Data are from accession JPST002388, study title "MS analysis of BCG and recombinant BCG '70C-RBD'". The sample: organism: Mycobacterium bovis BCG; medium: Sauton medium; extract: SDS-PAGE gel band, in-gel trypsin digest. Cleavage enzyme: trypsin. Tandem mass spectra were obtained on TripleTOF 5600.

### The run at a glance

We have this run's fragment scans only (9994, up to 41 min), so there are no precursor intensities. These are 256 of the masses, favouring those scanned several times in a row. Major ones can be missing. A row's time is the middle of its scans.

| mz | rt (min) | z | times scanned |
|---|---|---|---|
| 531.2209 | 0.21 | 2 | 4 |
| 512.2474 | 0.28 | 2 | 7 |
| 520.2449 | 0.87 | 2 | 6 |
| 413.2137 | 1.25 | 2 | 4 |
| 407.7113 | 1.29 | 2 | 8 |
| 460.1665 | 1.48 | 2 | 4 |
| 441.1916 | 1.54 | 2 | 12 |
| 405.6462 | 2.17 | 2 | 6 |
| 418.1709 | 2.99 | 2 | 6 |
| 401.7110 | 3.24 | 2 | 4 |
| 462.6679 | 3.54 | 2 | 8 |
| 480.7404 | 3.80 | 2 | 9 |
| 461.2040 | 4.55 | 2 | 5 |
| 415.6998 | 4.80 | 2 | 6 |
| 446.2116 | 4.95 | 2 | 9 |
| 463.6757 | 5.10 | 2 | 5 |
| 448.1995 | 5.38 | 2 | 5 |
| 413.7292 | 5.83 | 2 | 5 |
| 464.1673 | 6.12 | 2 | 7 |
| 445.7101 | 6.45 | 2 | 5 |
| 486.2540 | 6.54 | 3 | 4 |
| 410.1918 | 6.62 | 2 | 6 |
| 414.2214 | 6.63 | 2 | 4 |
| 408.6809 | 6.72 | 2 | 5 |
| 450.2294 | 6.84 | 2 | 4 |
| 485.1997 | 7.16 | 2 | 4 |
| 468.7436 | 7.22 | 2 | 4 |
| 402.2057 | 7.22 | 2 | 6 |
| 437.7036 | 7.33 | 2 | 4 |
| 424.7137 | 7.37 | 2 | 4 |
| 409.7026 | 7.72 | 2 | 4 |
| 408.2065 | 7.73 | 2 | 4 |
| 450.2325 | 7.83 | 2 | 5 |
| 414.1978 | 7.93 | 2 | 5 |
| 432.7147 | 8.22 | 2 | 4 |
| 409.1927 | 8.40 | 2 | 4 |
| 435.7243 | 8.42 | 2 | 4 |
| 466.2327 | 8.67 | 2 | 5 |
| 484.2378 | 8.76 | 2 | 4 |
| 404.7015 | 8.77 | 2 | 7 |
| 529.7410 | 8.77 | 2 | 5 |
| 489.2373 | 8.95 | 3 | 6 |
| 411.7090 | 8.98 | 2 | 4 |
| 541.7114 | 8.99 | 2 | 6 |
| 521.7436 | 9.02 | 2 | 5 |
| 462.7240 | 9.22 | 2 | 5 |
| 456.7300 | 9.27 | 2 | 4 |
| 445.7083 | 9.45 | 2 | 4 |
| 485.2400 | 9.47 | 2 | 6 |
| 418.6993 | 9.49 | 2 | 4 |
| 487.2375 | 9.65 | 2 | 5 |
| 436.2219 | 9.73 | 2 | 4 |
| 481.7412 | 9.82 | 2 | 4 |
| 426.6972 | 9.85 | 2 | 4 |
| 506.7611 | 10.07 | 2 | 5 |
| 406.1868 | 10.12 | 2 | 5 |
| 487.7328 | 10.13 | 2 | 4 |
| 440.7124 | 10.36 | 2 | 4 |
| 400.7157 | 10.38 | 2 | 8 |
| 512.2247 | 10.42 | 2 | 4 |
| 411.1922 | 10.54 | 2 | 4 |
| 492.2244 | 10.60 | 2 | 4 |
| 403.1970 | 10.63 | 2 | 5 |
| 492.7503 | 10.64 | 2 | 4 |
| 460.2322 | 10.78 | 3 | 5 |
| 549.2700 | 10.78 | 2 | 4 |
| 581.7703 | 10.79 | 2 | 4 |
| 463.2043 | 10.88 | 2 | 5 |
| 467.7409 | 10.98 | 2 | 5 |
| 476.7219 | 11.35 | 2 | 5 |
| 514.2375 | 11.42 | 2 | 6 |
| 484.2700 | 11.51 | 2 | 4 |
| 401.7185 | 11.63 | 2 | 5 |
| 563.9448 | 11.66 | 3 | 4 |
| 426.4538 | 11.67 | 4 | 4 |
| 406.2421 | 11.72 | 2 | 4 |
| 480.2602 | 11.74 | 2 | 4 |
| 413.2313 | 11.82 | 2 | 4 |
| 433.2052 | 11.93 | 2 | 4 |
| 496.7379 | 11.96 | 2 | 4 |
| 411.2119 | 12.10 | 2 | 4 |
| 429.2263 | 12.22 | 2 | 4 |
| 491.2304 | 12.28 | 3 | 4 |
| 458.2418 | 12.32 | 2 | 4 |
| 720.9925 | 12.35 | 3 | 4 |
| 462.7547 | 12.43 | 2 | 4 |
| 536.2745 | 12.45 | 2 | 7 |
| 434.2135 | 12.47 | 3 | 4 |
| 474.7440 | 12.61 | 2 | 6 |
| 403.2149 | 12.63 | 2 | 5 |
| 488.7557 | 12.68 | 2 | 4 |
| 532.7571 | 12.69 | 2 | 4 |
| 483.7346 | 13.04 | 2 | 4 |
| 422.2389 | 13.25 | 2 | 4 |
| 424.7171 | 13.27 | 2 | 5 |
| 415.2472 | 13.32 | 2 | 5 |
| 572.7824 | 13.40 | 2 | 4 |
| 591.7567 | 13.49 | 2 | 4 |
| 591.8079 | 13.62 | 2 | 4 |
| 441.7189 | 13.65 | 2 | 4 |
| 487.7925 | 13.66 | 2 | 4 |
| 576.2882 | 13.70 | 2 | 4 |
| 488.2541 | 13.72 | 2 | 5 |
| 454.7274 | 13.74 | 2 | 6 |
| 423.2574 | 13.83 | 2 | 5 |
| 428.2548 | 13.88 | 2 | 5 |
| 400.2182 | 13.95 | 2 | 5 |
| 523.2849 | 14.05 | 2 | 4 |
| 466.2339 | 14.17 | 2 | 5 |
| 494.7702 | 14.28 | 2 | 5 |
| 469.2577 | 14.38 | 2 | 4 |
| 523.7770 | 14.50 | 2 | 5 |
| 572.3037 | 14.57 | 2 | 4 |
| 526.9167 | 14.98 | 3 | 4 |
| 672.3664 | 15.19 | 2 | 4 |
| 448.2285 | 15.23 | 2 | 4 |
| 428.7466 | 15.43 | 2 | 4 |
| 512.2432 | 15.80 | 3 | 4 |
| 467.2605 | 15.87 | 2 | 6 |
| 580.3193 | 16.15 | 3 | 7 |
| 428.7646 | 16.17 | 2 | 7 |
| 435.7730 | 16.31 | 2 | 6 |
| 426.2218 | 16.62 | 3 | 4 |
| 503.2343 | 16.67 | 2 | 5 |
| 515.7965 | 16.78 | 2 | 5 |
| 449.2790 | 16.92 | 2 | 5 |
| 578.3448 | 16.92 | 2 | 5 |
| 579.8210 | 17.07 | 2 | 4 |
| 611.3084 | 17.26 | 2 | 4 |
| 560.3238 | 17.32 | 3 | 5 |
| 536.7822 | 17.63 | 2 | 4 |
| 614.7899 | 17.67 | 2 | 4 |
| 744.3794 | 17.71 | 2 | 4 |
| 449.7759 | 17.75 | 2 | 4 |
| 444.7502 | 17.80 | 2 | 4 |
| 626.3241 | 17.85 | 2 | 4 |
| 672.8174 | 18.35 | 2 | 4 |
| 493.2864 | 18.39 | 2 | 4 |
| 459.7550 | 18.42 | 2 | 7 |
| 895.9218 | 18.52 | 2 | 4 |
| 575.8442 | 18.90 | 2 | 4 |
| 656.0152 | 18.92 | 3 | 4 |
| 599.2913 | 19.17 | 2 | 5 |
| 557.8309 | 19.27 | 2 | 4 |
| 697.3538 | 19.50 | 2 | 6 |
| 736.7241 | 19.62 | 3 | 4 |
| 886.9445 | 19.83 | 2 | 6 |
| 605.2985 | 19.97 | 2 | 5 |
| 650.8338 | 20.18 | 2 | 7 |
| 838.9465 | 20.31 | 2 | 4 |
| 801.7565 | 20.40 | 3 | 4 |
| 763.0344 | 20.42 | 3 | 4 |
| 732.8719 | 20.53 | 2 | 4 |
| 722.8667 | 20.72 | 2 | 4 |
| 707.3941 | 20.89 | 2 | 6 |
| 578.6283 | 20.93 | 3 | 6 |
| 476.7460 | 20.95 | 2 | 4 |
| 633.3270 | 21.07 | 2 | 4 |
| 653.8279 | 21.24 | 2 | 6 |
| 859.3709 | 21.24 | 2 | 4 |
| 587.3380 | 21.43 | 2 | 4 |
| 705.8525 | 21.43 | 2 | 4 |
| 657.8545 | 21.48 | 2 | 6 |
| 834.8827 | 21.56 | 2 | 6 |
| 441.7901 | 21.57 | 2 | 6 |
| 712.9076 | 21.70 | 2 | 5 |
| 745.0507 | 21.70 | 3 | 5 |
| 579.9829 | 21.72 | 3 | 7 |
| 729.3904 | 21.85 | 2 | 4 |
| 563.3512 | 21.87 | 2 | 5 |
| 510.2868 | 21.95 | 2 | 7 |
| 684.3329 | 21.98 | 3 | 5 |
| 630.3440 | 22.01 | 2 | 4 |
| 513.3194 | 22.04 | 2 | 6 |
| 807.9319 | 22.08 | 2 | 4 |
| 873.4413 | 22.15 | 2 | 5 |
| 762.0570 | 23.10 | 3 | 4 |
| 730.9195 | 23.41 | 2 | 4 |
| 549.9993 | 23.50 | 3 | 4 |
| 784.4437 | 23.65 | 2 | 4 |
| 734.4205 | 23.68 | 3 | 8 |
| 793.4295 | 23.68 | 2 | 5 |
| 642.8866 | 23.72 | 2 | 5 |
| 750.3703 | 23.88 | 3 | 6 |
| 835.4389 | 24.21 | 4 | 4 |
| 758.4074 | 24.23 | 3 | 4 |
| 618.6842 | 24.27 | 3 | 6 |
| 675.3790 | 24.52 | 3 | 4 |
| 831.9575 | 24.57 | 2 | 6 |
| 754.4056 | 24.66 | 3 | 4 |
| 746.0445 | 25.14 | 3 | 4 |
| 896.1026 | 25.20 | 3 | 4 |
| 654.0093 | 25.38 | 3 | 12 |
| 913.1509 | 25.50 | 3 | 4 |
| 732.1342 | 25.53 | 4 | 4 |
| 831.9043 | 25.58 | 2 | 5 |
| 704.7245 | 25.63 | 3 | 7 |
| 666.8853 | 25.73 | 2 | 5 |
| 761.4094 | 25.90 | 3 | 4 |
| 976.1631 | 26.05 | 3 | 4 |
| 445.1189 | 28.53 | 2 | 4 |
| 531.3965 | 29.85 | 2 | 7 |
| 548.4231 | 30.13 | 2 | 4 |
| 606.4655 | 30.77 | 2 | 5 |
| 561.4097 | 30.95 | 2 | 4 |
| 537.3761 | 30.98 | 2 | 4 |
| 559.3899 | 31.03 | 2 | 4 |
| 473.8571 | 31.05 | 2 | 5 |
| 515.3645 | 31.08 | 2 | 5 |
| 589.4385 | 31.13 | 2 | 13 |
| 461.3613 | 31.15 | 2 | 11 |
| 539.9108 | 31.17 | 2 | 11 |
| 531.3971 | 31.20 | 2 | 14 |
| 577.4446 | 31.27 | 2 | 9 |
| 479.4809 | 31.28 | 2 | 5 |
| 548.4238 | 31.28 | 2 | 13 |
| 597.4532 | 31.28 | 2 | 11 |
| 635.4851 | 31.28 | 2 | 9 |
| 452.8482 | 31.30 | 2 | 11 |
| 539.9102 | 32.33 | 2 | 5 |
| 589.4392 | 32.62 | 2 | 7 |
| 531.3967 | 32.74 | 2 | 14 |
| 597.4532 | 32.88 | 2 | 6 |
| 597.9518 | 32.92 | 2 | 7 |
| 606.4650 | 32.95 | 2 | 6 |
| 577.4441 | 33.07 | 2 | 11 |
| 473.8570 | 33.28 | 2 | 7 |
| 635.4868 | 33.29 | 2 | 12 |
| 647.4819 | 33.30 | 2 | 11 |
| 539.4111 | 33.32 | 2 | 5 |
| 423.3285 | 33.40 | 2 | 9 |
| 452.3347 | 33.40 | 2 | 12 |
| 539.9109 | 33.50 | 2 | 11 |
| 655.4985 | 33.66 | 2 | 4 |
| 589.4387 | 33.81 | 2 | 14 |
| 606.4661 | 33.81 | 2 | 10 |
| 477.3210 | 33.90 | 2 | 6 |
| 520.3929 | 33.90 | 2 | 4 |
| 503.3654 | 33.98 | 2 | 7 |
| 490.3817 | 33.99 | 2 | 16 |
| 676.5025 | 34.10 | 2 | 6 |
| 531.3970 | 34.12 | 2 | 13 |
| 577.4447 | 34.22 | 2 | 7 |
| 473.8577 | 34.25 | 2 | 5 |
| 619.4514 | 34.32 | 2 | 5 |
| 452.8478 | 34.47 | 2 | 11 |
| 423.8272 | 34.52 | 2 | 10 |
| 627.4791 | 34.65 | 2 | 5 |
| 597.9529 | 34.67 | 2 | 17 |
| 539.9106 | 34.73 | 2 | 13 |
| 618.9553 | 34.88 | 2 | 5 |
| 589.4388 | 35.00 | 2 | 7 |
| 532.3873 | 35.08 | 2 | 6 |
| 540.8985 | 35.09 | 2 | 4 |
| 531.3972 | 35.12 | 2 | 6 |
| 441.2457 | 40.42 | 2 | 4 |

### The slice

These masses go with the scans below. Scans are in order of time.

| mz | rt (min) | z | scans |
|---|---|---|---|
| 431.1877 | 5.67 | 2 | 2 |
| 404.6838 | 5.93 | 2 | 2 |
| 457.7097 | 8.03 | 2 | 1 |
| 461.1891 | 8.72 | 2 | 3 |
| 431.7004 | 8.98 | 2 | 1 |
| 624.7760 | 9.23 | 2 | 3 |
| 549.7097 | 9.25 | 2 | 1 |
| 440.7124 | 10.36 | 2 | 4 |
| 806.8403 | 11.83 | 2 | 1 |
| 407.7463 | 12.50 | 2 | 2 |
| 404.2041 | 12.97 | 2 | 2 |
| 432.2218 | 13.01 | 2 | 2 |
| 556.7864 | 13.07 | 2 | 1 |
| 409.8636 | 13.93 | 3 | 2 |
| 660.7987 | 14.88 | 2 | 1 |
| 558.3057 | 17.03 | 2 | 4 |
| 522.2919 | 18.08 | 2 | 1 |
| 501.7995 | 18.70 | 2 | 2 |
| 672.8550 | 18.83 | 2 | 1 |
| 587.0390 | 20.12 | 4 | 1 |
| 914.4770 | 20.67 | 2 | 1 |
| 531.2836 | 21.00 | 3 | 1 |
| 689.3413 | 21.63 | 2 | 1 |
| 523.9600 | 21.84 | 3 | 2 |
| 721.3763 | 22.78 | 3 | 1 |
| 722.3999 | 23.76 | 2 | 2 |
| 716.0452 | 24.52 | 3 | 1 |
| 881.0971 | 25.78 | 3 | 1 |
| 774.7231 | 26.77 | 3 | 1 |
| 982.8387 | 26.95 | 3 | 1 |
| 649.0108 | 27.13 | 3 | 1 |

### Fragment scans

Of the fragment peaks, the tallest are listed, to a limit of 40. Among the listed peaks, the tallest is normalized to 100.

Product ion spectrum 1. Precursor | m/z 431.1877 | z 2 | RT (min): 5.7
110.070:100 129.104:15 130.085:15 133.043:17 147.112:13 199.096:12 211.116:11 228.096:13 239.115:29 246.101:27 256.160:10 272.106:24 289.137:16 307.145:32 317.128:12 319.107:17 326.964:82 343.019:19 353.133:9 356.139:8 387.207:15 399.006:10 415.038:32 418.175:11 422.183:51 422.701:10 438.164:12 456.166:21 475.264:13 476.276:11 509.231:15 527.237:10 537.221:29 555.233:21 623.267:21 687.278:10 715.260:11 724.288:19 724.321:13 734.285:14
Best candidate: HTC[+57.0215]GVC[+57.0215]K
Confidence: almost certain, 99%
Explained peaks: immonium H = 110.070, precursor-H2O^2+ = 422.183, y(2) = 307.145, b(2) = 239.115, b(5)-H2O = 537.221, b(5) = 555.233, b(4) = 456.166, y(5) = 623.267, immonium C(cam) = 133.043, TC[+57.0215]G internal = 319.107, y(2)-H2O = 289.137, y(1)-H2O = 129.104, y(1)-NH3 = 130.085, y(1) = 147.112, y(6) = 724.321, b(4)-H2O = 438.164, C[+57.0215]GV internal = 317.128, b(6) = 715.260, a(2) = 211.116, TC[+57.0215]GV internal = 418.175, a(5) = 527.237, a(6) = 687.278

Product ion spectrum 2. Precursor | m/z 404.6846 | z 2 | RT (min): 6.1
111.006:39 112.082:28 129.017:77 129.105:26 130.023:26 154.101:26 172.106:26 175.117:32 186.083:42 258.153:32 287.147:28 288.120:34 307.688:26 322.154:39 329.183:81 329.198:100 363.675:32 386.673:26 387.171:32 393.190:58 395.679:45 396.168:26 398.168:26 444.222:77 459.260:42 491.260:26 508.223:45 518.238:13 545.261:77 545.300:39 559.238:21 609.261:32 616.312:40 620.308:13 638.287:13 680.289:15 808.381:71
Best candidate: QATDAM[+15.9949]R
Confidence: almost certain, 99%
Explained peaks: y(4)-CH4SO = 444.222, y(5)-CH4SO = 545.261, y(3) = 393.190, precursor-H2O^2+ = 395.679, y(4) = 508.223, y(2) = 322.154, ATD internal = 288.120, y(1) = 175.117, y(2)-CH4SO = 258.153, y(5) = 609.261, a(2) = 172.106, precursor-NH3^2+ = 396.168, b(4)-H2O = 398.168, y(6) = 680.289

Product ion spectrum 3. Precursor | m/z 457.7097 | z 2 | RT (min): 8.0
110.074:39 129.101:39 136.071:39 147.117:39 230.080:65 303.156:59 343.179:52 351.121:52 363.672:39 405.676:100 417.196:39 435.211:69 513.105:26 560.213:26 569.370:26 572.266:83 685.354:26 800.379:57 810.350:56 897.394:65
Best candidate: NDLHC[+57.0215]AGK
Confidence: almost certain, 99%
Explained peaks: y(5) = 572.266, y(4) = 435.211, b(2) = 230.080, y(7) = 800.379, y(6)^2+ = 343.179, immonium H = 110.074, y(1)-H2O = 129.101, y(1) = 147.117, y(4)-H2O = 417.196, y(6) = 685.354

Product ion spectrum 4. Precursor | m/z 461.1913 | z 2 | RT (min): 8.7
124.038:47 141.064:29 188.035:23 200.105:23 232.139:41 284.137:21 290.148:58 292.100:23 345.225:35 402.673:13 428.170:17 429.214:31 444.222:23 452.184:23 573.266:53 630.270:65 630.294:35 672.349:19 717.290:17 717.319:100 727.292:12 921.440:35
Best candidate: GM[+15.9949]SGPADDR
Confidence: almost certain, 99%
Explained peaks: y(7) = 717.319, y(2) = 290.148, y(5) = 573.266, y(6) = 630.294, b(2)-CH4SO = 141.064, b(3) = 292.100, precursor-H2O^2+ = 452.184, b(5)-H2O = 428.170

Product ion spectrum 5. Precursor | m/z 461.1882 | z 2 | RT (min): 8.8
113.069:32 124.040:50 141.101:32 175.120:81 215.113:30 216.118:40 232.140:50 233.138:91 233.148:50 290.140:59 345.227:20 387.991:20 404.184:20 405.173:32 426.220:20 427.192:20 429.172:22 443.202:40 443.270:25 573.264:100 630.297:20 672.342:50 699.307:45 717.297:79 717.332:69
The same precursor as scan 4 and at about the same time. Recurring here: scan 4's y(2), y(5), y(6) and y(7).
Best candidate: GM[+15.9949]SGPADDR
Confidence: almost certain, 99%
Explained peaks: y(5) = 573.264, y(1) = 175.120, y(7) = 717.332, y(2) = 290.140, y(7)-H2O = 699.307, y(3) = 405.173, y(6) = 630.297

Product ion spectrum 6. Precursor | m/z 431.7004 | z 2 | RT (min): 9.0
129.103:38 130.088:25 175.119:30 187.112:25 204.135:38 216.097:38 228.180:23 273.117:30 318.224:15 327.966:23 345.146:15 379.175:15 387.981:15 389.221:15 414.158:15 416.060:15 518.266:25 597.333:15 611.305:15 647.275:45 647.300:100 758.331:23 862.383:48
Best candidate: SQEEVDR
Confidence: more likely than not, 80%
Explained peaks: y(5) = 647.300, b(2) = 216.097, y(1) = 175.119, y(2)-NH3 = 273.117, y(4) = 518.266, y(6)-NH3 = 758.331, y(3) = 389.221, b(3) = 345.146, y(6)-H2O^2+ = 379.175

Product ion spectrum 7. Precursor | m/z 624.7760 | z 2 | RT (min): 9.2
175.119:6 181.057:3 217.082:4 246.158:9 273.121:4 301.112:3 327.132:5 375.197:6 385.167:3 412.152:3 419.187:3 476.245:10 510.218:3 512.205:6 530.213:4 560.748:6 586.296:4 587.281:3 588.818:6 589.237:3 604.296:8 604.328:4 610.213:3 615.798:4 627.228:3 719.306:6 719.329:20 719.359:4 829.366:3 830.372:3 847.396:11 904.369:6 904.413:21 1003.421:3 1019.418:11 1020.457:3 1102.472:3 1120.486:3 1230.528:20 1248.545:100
Best candidate: AGTDGQDQTEAR
Confidence: almost certain, 99%
Explained peaks: precursor = 1248.545, y(8) = 904.413, y(6) = 719.329, y(9) = 1019.418, y(7) = 847.396, y(4) = 476.245, y(2) = 246.158, y(5) = 604.296, y(10)^2+ = 560.748, b(6)-H2O = 512.205, y(1) = 175.119, y(3) = 375.197, b(4)-H2O = 327.132, TD internal = 217.082, b(6) = 530.213, y(5)-H2O = 586.296, DGQ internal = 301.112, y(9)^2+ = 510.218, b(10) = 1003.421, y(5)-NH3 = 587.281, y(11)^2+ = 589.237, b(7)-H2O = 627.228, y(7)-H2O = 829.366, y(7)-NH3 = 830.372, y(10)-H2O = 1102.472, y(10) = 1120.486

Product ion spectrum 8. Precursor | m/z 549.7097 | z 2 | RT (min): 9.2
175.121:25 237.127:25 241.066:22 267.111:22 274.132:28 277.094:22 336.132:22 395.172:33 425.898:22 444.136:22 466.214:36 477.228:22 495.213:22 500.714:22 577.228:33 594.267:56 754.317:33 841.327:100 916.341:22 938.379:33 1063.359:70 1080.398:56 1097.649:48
Best candidate: C[+57.0215]PSC[+57.0215]QAGM[+31.9898]R
Confidence: highly likely, 85%
Explained peaks: y(7) = 841.327, y(5) = 594.267, y(4) = 466.214, y(3) = 395.172, y(5)-NH3 = 577.228, y(6) = 754.317, y(8) = 938.379, y(1) = 175.121

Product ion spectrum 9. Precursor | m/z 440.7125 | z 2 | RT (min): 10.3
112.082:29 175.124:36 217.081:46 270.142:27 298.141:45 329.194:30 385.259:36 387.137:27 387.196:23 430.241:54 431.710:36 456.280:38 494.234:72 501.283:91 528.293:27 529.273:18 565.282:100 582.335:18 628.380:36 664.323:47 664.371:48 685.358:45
Best candidate: DTVATAM[+15.9949]R
Confidence: highly likely, 90%
Explained peaks: y(5) = 565.282, y(5)-CH4SO = 501.283, y(4) = 494.234, y(4)-CH4SO = 430.241, y(6) = 664.323, b(2) = 217.081, b(3)-H2O = 298.141, y(1) = 175.124, precursor-H2O^2+ = 431.710, y(3)-CH4SO = 329.194, b(4) = 387.196

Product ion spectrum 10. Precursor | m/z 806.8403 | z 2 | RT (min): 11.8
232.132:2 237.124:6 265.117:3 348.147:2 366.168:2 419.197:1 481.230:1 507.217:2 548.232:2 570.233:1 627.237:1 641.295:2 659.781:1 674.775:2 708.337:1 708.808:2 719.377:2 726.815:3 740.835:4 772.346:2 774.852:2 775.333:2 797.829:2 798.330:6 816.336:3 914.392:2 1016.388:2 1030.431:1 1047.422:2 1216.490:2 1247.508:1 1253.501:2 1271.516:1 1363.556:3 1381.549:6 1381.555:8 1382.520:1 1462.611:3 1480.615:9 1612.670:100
Best candidate: none found

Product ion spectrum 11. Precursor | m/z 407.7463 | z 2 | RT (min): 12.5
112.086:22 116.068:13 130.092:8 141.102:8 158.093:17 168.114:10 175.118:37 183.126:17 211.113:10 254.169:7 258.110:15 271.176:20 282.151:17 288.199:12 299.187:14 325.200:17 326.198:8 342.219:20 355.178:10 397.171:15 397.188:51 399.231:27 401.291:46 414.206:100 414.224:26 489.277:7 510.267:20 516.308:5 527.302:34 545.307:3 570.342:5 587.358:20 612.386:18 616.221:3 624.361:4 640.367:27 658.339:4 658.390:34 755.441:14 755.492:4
Best candidate: RAADILR
Confidence: almost certain, 98%
Explained peaks: b(4) = 414.206, b(4)-NH3 = 397.188, y(3) = 401.291, y(1) = 175.118, b(5) = 527.302, y(6) = 658.390, precursor-NH3^2+ = 399.231, b(6) = 640.367, immonium R-NH3 = 112.086, y(2)-NH3 = 271.176, y(5) = 587.358, b(5)-NH3 = 510.267, a(6) = 612.386, y(1)-NH3 = 158.093, b(3)-NH3 = 282.151, AAD internal = 258.110, b(3) = 299.187, y(2) = 288.199, b(2)-NH3 = 211.113, y(4) = 516.308, y(5)-NH3 = 570.342

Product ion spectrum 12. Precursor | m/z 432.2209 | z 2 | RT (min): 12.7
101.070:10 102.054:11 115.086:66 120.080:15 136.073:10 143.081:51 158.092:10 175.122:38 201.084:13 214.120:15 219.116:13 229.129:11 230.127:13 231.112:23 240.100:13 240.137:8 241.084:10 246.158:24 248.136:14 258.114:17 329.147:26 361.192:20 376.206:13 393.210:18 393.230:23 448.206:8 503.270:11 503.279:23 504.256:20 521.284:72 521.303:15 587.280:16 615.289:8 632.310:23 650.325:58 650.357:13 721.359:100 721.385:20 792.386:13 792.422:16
Best candidate: AAAEQFAR
Confidence: almost certain, 99%
Explained peaks: y(6) = 721.359, y(4) = 521.284, a(2) = 115.086, y(5) = 650.325, b(2) = 143.081, y(1) = 175.122, AEQ internal = 329.147, y(2) = 246.158, y(3) = 393.230, y(5)-H2O = 632.310, y(6)^2+ = 361.192, y(4)-NH3 = 504.256, EQ internal = 258.114, immonium F = 120.080, b(3) = 214.120, AE internal = 201.084, FA internal = 219.116, EQ-H2O internal = 240.100, y(3)-NH3 = 376.206, y(7) = 792.386, y(2)-NH3 = 229.129, immonium E = 102.054, y(4)-H2O = 503.270, immonium Q = 101.070, y(1)-NH3 = 158.092

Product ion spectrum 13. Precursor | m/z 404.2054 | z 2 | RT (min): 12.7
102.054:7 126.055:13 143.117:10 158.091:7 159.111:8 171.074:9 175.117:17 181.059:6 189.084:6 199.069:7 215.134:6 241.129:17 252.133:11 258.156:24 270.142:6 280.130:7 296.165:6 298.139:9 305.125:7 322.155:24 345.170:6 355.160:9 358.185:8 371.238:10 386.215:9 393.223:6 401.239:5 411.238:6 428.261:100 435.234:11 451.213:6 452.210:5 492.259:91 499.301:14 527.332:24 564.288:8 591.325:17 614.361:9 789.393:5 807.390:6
Best candidate: ESVGLM[+15.9949]R
Confidence: almost certain, 99%
Explained peaks: y(4)-CH4SO = 428.261, y(4) = 492.259, y(2)-CH4SO = 258.156, y(5)-CH4SO = 527.332, y(2) = 322.155, y(1) = 175.117, y(5) = 591.325, y(3) = 435.234, y(3)-CH4SO = 371.238, b(4)-H2O = 355.160, b(3)-H2O = 298.139, y(6)-CH4SO = 614.361, b(2)-H2O = 199.069, y(1)-NH3 = 158.091, y(2)-NH3 = 305.125, a(1) = 102.054, a(2) = 189.084, precursor = 807.390, y(5)^2+ = 296.165

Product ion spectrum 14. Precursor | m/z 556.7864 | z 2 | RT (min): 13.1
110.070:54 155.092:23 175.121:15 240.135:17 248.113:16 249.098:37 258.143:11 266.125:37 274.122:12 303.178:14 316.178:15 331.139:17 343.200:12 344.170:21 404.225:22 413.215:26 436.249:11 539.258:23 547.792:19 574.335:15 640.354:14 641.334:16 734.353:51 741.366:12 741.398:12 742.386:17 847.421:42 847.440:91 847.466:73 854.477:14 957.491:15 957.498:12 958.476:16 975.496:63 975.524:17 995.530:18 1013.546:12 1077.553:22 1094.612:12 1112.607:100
Best candidate: HQLC[+57.0215]GLTGAR
Confidence: almost certain, 99%
Explained peaks: y(8) = 847.440, y(9) = 975.496, immonium H = 110.070, y(7) = 734.353, b(2) = 266.125, b(2)-NH3 = 249.098, b(4) = 539.258, y(4) = 404.225, precursor-H2O^2+ = 547.792, LC[+57.0215]G internal = 331.139, y(9)-NH3 = 958.476, b(2)-H2O = 248.113, y(9)-H2O = 957.491, y(1) = 175.121, y(6) = 574.335, y(3) = 303.178, LC[+57.0215] internal = 274.122, LTGA internal = 343.200
Likely also present: VGTLTNLHEK/2 at m/z 556.31, with b(3) = 258.143, y(3) = 413.215, y(6) = 741.398, y(7) = 854.477

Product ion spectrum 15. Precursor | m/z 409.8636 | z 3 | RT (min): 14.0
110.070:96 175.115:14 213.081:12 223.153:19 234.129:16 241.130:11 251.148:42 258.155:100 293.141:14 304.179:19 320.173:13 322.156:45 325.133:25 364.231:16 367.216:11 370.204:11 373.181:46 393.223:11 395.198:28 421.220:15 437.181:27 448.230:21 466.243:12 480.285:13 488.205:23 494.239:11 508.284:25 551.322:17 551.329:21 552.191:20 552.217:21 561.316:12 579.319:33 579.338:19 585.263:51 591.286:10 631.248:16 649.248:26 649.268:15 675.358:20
Best candidate: GSLHLAPDDM[+15.9949]R
Confidence: almost certain, 99%
Explained peaks: y(2)-CH4SO = 258.155, immonium H = 110.070, y(5)-CH4SO = 585.263, y(3)-CH4SO = 373.181, y(2) = 322.156, b(6) = 579.319, b(4) = 395.198, y(3) = 437.181, y(5)^2+ = 325.133, b(5) = 508.284, y(4)-CH4SO = 488.205, a(6) = 551.329, y(4) = 552.217, y(5)-H2O = 631.248, LHL internal = 364.231, y(5) = 649.268, y(1) = 175.115, a(5) = 480.285, b(6)-H2O = 561.316

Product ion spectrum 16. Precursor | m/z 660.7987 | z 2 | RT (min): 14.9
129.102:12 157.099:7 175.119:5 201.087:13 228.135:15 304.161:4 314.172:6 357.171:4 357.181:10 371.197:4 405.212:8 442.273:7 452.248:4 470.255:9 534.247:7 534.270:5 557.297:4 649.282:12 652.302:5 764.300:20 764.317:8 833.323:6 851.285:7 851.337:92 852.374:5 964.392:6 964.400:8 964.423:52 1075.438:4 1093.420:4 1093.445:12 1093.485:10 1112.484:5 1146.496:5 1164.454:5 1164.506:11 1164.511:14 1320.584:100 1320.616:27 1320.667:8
Best candidate: GVAELSDDETER
Confidence: almost certain, 99%
Explained peaks: precursor = 1320.584, y(7) = 851.337, y(8) = 964.423, y(6) = 764.300, b(3) = 228.135, AE internal = 201.087, y(5) = 649.282, a(2) = 129.102, y(9) = 1093.445, y(10) = 1164.506, b(4) = 357.181, b(5) = 470.255, y(3) = 405.212, y(4) = 534.247, b(2) = 157.099, a(5) = 442.273, AEL internal = 314.172, y(7)-H2O = 833.323, precursor-NH3^2+ = 652.302, b(11) = 1146.496, y(1) = 175.119, b(5)-H2O = 452.248, y(9)-H2O = 1075.438, b(6) = 557.297, y(2) = 304.161

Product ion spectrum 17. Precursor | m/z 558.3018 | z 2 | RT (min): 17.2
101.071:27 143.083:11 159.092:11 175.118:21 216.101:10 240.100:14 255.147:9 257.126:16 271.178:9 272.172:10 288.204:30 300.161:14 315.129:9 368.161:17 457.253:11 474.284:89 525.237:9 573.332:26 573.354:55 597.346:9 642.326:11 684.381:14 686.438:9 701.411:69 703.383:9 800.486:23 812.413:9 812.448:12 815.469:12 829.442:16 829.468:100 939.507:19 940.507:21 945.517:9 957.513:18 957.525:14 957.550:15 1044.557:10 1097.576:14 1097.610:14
Best candidate: ASQQQVWLR
Confidence: almost certain, 99%
Explained peaks: y(6) = 829.468, y(3) = 474.284, y(5) = 701.411, y(4) = 573.354, y(2) = 288.204, immonium Q = 101.071, y(1) = 175.118, y(7)-NH3 = 940.507, QQ internal = 257.126, y(5)-NH3 = 684.381, y(7) = 957.525, y(6)-NH3 = 812.448, y(3)-NH3 = 457.253, b(6) = 642.326, immonium W = 159.092, SQ internal = 216.101, y(8) = 1044.557, b(5)-H2O = 525.237, y(2)-NH3 = 271.178

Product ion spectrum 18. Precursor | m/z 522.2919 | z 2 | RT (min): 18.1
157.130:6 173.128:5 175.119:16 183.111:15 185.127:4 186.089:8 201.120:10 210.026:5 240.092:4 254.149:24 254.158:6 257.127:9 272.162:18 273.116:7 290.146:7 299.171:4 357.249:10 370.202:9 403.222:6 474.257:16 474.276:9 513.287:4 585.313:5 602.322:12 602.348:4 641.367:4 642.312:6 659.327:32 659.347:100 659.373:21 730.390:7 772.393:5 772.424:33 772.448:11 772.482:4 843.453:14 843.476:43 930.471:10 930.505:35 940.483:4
Best candidate: LSALGQALDR
Confidence: highly likely, 90%
Explained peaks: y(6) = 659.347, y(8) = 843.476, y(9) = 930.505, y(7) = 772.424, b(3)-H2O = 254.149, b(3) = 272.162, y(1) = 175.119, b(2)-H2O = 183.111, y(5) = 602.322, b(2) = 201.120, y(4) = 474.276, GQA internal = 257.127, GQ internal = 186.089, y(2)-NH3 = 273.116, y(2) = 290.146, y(3) = 403.222, y(6)-NH3 = 642.312, y(5)-NH3 = 585.313, a(2) = 173.128, AL internal = 185.127, precursor-H2O^2+ = 513.287, LGQ internal = 299.171, b(7) = 641.367

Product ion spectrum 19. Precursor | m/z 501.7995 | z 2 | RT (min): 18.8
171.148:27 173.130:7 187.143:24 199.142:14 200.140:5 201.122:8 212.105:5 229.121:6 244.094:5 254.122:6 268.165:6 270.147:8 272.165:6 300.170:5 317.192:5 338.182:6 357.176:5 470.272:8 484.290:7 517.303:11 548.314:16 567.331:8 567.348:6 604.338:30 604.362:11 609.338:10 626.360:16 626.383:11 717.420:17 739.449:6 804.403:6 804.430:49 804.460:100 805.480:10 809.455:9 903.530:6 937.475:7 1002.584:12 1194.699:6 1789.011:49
Best candidate: VVSLSSLAAR
Confidence: almost certain, 99%
Explained peaks: y(8) = 804.460, y(6) = 604.338, a(2) = 171.148, y(7) = 717.420, b(2) = 199.142, precursor = 1002.584, y(5) = 517.303, SL internal = 201.122, SL-CO internal = 173.130, b(3)-H2O = 268.165, b(8)-H2O = 739.449, y(2)-NH3 = 229.121, y(9) = 903.530, y(3) = 317.192, y(3)-NH3 = 300.170

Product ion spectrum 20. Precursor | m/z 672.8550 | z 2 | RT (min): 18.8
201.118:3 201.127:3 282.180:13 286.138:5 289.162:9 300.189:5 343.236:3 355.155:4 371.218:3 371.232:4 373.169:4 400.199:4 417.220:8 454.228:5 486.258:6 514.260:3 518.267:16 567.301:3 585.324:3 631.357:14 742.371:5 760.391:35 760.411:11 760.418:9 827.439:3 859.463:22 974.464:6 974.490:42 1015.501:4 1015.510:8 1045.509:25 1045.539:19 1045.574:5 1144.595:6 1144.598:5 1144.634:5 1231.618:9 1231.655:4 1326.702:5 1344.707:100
Best candidate: ISVADVELTQGGR
Confidence: almost certain, 99%
Explained peaks: precursor = 1344.707, y(9) = 974.490, y(7) = 760.391, y(8) = 859.463, y(10) = 1045.539, y(5) = 518.267, y(6) = 631.357, b(3)-H2O = 282.180, y(12) = 1231.618, y(3) = 289.162, y(4) = 417.220, y(11) = 1144.595, b(5) = 486.258, VAD internal = 286.138, y(7)-H2O = 742.371, b(3) = 300.189, y(4)-NH3 = 400.199, SVAD internal = 373.169, b(4) = 371.232, b(2) = 201.127, a(4) = 343.236, b(6)-H2O = 567.301, b(6) = 585.324, b(8) = 827.439, y(10)-H2O^2+ = 514.260

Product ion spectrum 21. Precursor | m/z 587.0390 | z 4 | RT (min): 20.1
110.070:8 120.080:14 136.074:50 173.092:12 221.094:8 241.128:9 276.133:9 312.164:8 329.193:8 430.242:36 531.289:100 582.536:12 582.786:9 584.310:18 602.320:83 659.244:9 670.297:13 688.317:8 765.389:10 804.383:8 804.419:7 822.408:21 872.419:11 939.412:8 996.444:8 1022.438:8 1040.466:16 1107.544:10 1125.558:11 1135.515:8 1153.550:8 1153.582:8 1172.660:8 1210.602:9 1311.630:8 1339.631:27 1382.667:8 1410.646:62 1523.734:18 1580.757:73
Best candidate: AGFQFHHNTIGEALGYATTRPG
Confidence: almost certain, 99%
Explained peaks: y(5) = 531.289, y(6) = 602.320, b(15) = 1580.757, b(13) = 1410.646, immonium Y = 136.074, y(4) = 430.242, b(12) = 1339.631, y(8) = 822.408, b(14) = 1523.734, y(6)-H2O = 584.310, b(9) = 1040.466, immonium F = 120.080, y(2) = 173.092, precursor-H2O^4+ = 582.536, a(10) = 1125.558, b(16)^2+ = 872.419, y(7) = 765.389, precursor-NH3^4+ = 582.786, b(3) = 276.133, b(6) = 688.317, y(8)-H2O = 804.383, y(3) = 329.193, y(3)-NH3 = 312.164, a(12) = 1311.630, a(13) = 1382.667, b(8) = 939.412, GY internal = 221.094, immonium H = 110.070, b(9)-H2O = 1022.438, b(10) = 1153.550

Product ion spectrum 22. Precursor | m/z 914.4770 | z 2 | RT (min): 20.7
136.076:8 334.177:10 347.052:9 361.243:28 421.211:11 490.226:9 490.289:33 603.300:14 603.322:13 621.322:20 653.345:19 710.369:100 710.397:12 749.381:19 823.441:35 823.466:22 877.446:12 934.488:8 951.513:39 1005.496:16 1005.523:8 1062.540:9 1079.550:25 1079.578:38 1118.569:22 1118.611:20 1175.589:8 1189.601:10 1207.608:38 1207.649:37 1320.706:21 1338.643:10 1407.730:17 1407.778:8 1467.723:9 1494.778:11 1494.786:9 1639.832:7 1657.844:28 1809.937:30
Best candidate: AVYSSLQQQIGYETIK
Confidence: almost certain, 99%
Explained peaks: y(6) = 710.369, y(8) = 951.513, y(9) = 1079.578, y(10) = 1207.649, y(4) = 490.289, y(14) = 1657.844, y(3) = 361.243, y(7) = 823.466, b(10) = 1118.569, y(11) = 1320.706, b(6) = 621.322, y(5) = 653.345, b(7) = 749.381, y(12) = 1407.730, b(9) = 1005.496, b(6)-H2O = 603.322, b(8) = 877.446, y(13) = 1494.778, b(4) = 421.211, b(3) = 334.177, b(12) = 1338.643, y(10)-H2O = 1189.601, y(9)-NH3 = 1062.540, b(5)-H2O = 490.226, b(13) = 1467.723, immonium Y = 136.076, y(8)-NH3 = 934.488, b(11) = 1175.589, y(14)-H2O = 1639.832

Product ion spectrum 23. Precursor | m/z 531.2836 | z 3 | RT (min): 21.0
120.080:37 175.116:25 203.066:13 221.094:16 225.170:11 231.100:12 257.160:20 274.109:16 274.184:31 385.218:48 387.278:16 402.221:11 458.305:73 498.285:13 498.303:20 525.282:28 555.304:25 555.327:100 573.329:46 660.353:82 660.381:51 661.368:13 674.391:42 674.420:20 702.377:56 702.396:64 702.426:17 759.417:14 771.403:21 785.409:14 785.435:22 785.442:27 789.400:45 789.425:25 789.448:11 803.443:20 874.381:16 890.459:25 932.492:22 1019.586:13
Best candidate: RLDLGFTESDALVR
Confidence: almost certain, 99%
Explained peaks: b(5) = 555.327, y(4) = 458.305, b(6) = 702.396, y(6) = 660.381, b(3) = 385.218, y(5) = 573.329, y(7) = 789.400, a(6) = 674.391, immonium F = 120.080, y(2) = 274.184, precursor-H2O^3+ = 525.282, y(8) = 890.459, y(1) = 175.116, b(7)-H2O = 785.435, b(8) = 932.492, y(7)-H2O = 771.403, y(2)-NH3 = 257.160, b(7) = 803.443, b(4) = 498.303, y(3) = 387.278, SD internal = 203.066, TE internal = 231.100, b(7)^2+ = 402.221

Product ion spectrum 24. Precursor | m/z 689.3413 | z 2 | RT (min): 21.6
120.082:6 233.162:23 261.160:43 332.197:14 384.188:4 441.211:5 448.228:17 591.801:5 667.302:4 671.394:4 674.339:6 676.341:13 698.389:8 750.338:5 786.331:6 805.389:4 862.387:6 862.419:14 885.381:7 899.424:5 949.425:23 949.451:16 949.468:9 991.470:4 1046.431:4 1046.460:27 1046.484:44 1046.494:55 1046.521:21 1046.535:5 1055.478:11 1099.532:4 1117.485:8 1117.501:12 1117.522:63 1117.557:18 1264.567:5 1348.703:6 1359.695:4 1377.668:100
Best candidate: IFAPSGELDWSR
Confidence: almost certain, 99%
Explained peaks: precursor = 1377.668, y(10) = 1117.522, y(9) = 1046.494, b(2) = 261.160, a(2) = 233.162, y(8) = 949.425, y(3) = 448.228, y(7) = 862.419, b(3) = 332.197, y(5) = 676.341, immonium F = 120.082, y(11) = 1264.567, y(10)-H2O = 1099.532, y(6) = 805.389

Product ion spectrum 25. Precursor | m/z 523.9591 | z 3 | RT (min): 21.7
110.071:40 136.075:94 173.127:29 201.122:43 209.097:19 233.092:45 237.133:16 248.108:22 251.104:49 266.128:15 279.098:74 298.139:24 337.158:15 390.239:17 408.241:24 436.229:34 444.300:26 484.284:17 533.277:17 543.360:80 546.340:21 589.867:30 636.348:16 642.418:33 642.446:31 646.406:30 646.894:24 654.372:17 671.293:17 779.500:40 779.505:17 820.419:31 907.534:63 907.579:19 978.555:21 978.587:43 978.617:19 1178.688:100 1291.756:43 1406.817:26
Best candidate: YDISIAGAHVVVIGR
Confidence: highly likely, 90%
Explained peaks: y(12) = 1178.688, immonium Y = 136.075, y(5) = 543.360, b(2) = 279.098, y(9) = 907.534, a(2) = 251.104, IS internal = 201.122, y(10) = 978.587, y(13) = 1291.756, immonium H = 110.071, y(7) = 779.500, y(6) = 642.418, y(12)^2+ = 589.867, y(13)^2+ = 646.406, IS-CO internal = 173.127, y(4) = 444.300, y(14) = 1406.817, y(11)^2+ = 546.340, y(7)^2+ = 390.239, HV internal = 237.133, GAH internal = 266.128, AGAH internal = 337.158

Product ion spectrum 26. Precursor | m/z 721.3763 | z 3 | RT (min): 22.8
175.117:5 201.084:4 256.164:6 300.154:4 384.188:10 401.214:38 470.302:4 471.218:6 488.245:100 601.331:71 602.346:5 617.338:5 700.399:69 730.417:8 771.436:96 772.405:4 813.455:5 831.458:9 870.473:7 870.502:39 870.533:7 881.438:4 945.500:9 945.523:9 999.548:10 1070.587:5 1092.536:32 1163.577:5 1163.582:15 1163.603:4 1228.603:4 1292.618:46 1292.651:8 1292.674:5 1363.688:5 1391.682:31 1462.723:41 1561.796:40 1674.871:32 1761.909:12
Best candidate: VVGLTM[+15.9949]LTGGM[+15.9949]AEVAVLSPER
Confidence: almost certain, 99%
Explained peaks: y(4) = 488.245, y(7) = 771.436, y(5) = 601.331, y(6) = 700.399, b(13) = 1292.618, b(15) = 1462.723, b(16) = 1561.796, y(8) = 870.502, y(3) = 401.214, b(17) = 1674.871, b(11) = 1092.536, b(14) = 1391.682, b(12) = 1163.582, b(18) = 1761.909, y(3)-NH3 = 384.188, y(9) = 999.548, b(10) = 945.500, b(8) = 831.458, b(7) = 730.417, b(9)-H2O = 870.473, b(3) = 256.164, y(4)-NH3 = 471.218, y(10) = 1070.587, a(14) = 1363.688, b(8)-H2O = 813.455, b(6) = 617.338, y(1) = 175.117, b(5) = 470.302, AE internal = 201.084, AEV internal = 300.154

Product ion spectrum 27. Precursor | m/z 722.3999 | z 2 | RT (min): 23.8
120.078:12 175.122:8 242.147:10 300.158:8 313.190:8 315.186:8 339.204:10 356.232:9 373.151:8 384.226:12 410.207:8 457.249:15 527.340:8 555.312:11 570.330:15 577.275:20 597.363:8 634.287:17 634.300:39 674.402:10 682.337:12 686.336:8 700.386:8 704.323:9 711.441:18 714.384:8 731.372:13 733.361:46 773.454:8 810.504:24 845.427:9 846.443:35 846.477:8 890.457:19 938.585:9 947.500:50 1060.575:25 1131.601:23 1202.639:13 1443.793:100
Best candidate: AGIAALTLVGAAEMR
Confidence: almost certain, 99%
Explained peaks: precursor = 1443.793, y(9) = 947.500, y(7) = 733.361, y(6) = 634.300, y(8) = 846.443, y(10) = 1060.575, b(9) = 810.504, y(11) = 1131.601, y(5) = 577.275, b(8) = 711.441, y(12) = 1202.639, b(5) = 384.226, b(3) = 242.147, b(11) = 938.585, a(5) = 356.232, y(1) = 175.122, b(4) = 313.190

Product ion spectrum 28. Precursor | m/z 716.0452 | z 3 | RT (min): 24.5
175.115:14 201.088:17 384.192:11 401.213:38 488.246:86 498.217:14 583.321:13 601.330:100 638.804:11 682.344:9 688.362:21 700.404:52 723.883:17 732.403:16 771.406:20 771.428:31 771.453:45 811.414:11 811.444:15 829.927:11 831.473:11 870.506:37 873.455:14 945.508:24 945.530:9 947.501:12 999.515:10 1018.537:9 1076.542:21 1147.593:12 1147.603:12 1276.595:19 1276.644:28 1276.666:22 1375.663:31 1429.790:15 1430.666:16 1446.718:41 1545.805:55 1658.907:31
Against scan 26, the neutral mass is about 15.99 Da lighter. Recurring here: that scan's b(10), y(1), y(3), y(4), y(5), y(6), y(7) and y(8). Shifted by that mass: that scan's b(11) to 1076.542, b(12) to 1147.593, b(13) to 1276.644, b(14) to 1375.663, b(15) to 1446.718.
Best candidate: VVGLTM[+15.9949]LTGGMAEVAVLSPER
Confidence: highly likely, 90%
Alternatives: VVGLTMLTGGM[+15.9949]AEVAVLSPER [less likely, 5%]
Same sequence; the site is what is uncertain.
Explained peaks, taking the likeliest candidate: y(5) = 601.330, y(4) = 488.246, b(16) = 1545.805, y(6) = 700.404, b(15) = 1446.718, y(3) = 401.213, y(8) = 870.506, b(17) = 1658.907, y(7) = 771.428, b(14) = 1375.663, b(13) = 1276.644, b(10) = 945.508, b(11) = 1076.542, AE internal = 201.088, y(1) = 175.115, y(5)-H2O = 583.321, b(12) = 1147.593, b(8) = 831.473, y(3)-NH3 = 384.192, y(16)-H2O^2+ = 829.927, y(9) = 999.515

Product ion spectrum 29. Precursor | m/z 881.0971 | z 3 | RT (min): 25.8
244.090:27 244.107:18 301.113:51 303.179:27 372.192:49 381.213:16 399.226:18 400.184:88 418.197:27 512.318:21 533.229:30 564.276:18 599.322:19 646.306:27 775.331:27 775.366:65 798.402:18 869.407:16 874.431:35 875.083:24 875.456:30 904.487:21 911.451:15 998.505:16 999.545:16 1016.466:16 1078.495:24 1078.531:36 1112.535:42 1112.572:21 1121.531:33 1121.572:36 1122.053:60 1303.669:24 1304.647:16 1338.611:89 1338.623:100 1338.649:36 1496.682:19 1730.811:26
Best candidate: DQGVPISTISFGTPYGFVEIN[+0.9840]DQR
Confidence: almost certain, 98%
Explained peaks: y(11) = 1338.623, b(4) = 400.184, y(6) = 775.366, b(3) = 301.113, a(4) = 372.192, y(20)-H2O^2+ = 1112.535, y(20)^2+ = 1121.572, y(9) = 1078.531, y(7) = 874.431, precursor-NH3^3+ = 875.456, y(4) = 533.229, y(2) = 303.179, y(3) = 418.197, b(2) = 244.090, y(5) = 646.306, y(15) = 1730.811, precursor-H2O^3+ = 875.083, b(13) = 1303.669, y(13) = 1496.682, PYGFV internal = 564.276, PIST internal = 399.226, b(8) = 798.402, b(10) = 998.505, y(18)^2+ = 1016.466, b(9) = 911.451

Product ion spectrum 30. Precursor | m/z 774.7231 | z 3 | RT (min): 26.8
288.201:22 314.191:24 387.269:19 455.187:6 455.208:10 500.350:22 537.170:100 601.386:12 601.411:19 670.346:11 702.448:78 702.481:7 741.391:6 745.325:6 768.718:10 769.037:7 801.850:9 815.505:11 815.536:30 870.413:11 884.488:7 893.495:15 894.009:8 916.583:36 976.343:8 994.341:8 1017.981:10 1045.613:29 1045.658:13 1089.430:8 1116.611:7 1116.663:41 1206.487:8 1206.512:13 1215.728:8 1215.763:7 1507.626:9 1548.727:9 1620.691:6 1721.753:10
Best candidate: GRGC[+47.9847]DPESGSLVAETLTTLVLR
Confidence: highly likely, 85%
Explained peaks: b(5) = 537.170, y(6) = 702.448, y(10) = 1116.663, y(8) = 916.583, y(7) = 815.536, y(9) = 1045.613, y(2) = 288.201, y(4) = 500.350, y(5) = 601.411, y(3) = 387.269, y(17)^2+ = 893.495, b(12) = 1206.512, b(17) = 1721.753, precursor-H2O^3+ = 768.718, b(20)^2+ = 1017.981, b(16)-H2O^2+ = 801.850, b(15) = 1507.626, b(10)-H2O = 976.343, y(17)^2+ isotope = 894.009, b(11)-H2O = 1089.430, y(11) = 1215.728, b(10) = 994.341, precursor-NH3^3+ = 769.037, y(17)-H2O^2+ = 884.488, b(15)-H2O^2+ = 745.325, b(16) = 1620.691

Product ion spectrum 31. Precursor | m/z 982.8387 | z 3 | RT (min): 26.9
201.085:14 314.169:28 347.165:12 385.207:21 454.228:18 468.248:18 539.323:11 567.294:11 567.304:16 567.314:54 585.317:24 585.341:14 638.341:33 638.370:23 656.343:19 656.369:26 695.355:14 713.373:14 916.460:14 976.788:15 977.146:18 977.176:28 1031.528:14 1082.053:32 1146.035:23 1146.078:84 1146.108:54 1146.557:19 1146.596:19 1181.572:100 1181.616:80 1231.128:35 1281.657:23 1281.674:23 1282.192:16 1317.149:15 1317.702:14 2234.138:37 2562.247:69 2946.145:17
Best candidate: AELATVAGATDVVLAEGFKDAVQELTN[+0.9840]GR
Confidence: more likely than not, 70%
Explained peaks: y(22)^2+ = 1146.078, y(23)^2+ = 1181.616, y(25) = 2562.247, b(6)-H2O = 567.314, y(21) = 2234.138, y(24)^2+ = 1231.128, b(7)-H2O = 638.341, y(20)^2+ = 1082.053, b(3) = 314.169, precursor-NH3^3+ = 977.176, b(7) = 656.369, b(6) = 585.317, y(25)^2+ = 1281.657, b(4) = 385.207, y(22)^2+ isotope = 1146.596, b(5)-H2O = 468.248, y(26)^2+ = 1317.149, b(2) = 201.085, b(8)-H2O = 695.355, b(8) = 713.373, y(19)^2+ = 1031.528, y(3) = 347.165

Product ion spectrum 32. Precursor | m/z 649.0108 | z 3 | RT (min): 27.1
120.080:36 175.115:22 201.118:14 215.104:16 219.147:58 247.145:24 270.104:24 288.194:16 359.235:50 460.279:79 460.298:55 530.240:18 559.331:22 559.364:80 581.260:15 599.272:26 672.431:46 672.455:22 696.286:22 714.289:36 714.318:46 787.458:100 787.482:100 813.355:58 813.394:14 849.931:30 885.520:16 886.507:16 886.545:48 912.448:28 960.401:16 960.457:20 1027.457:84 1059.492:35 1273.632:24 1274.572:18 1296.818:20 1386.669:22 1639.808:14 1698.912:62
Best candidate: FVPGDTLDDVVDIVTALR
Confidence: almost certain, 99%
Explained peaks: y(7) = 787.458, y(5) = 559.364, y(4) = 460.279, y(16) = 1698.912, a(2) = 219.147, y(3) = 359.235, y(8) = 886.545, y(6) = 672.431, immonium F = 120.080, b(10) = 1059.492, y(16)^2+ = 849.931, b(6)-H2O = 599.272, b(12) = 1273.632, PGD internal = 270.104, b(2) = 247.145, b(13) = 1386.669, y(1) = 175.115, b(9) = 960.457, y(2) = 288.194, DV internal = 215.104, VT internal = 201.118, b(16)-H2O = 1639.808

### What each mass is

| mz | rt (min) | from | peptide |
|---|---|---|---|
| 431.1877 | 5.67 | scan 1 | HTC[+57.0215]GVC[+57.0215]K |
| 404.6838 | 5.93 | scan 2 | QATDAM[+15.9949]R |
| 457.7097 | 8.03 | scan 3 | NDLHC[+57.0215]AGK |
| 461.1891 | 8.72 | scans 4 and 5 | GM[+15.9949]SGPADDR |
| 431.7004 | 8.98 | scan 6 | SQEEVDR (uncertain) |
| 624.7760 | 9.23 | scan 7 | AGTDGQDQTEAR |
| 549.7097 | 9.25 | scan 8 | C[+57.0215]PSC[+57.0215]QAGM[+31.9898]R |
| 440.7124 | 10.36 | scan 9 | DTVATAM[+15.9949]R |
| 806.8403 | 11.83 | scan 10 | not assigned |
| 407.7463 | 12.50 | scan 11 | RAADILR |
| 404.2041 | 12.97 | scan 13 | ESVGLM[+15.9949]R |
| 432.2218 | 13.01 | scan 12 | AAAEQFAR |
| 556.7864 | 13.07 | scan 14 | HQLC[+57.0215]GLTGAR |
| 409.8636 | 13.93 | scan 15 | GSLHLAPDDM[+15.9949]R |
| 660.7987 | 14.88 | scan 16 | GVAELSDDETER |
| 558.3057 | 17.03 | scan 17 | ASQQQVWLR |
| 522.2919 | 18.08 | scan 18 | LSALGQALDR |
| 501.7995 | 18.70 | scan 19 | VVSLSSLAAR |
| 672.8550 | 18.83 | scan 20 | ISVADVELTQGGR |
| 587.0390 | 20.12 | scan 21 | AGFQFHHNTIGEALGYATTRPG |
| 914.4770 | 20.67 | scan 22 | AVYSSLQQQIGYETIK |
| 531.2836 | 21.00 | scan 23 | RLDLGFTESDALVR |
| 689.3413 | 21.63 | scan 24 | IFAPSGELDWSR |
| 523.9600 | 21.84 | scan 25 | YDISIAGAHVVVIGR |
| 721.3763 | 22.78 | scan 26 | VVGLTM[+15.9949]LTGGM[+15.9949]AEVAVLSPER |
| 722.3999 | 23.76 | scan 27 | AGIAALTLVGAAEMR |
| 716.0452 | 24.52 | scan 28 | VVGLTM[+15.9949]LTGGMAEVAVLSPER (site uncertain) |
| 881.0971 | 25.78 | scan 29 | DQGVPISTISFGTPYGFVEIN[+0.9840]DQR |
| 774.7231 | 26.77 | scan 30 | GRGC[+47.9847]DPESGSLVAETLTTLVLR |
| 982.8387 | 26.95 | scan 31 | AELATVAGATDVVLAEGFKDAVQELTN[+0.9840]GR (uncertain) |
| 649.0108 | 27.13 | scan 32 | FVPGDTLDDVVDIVTALR |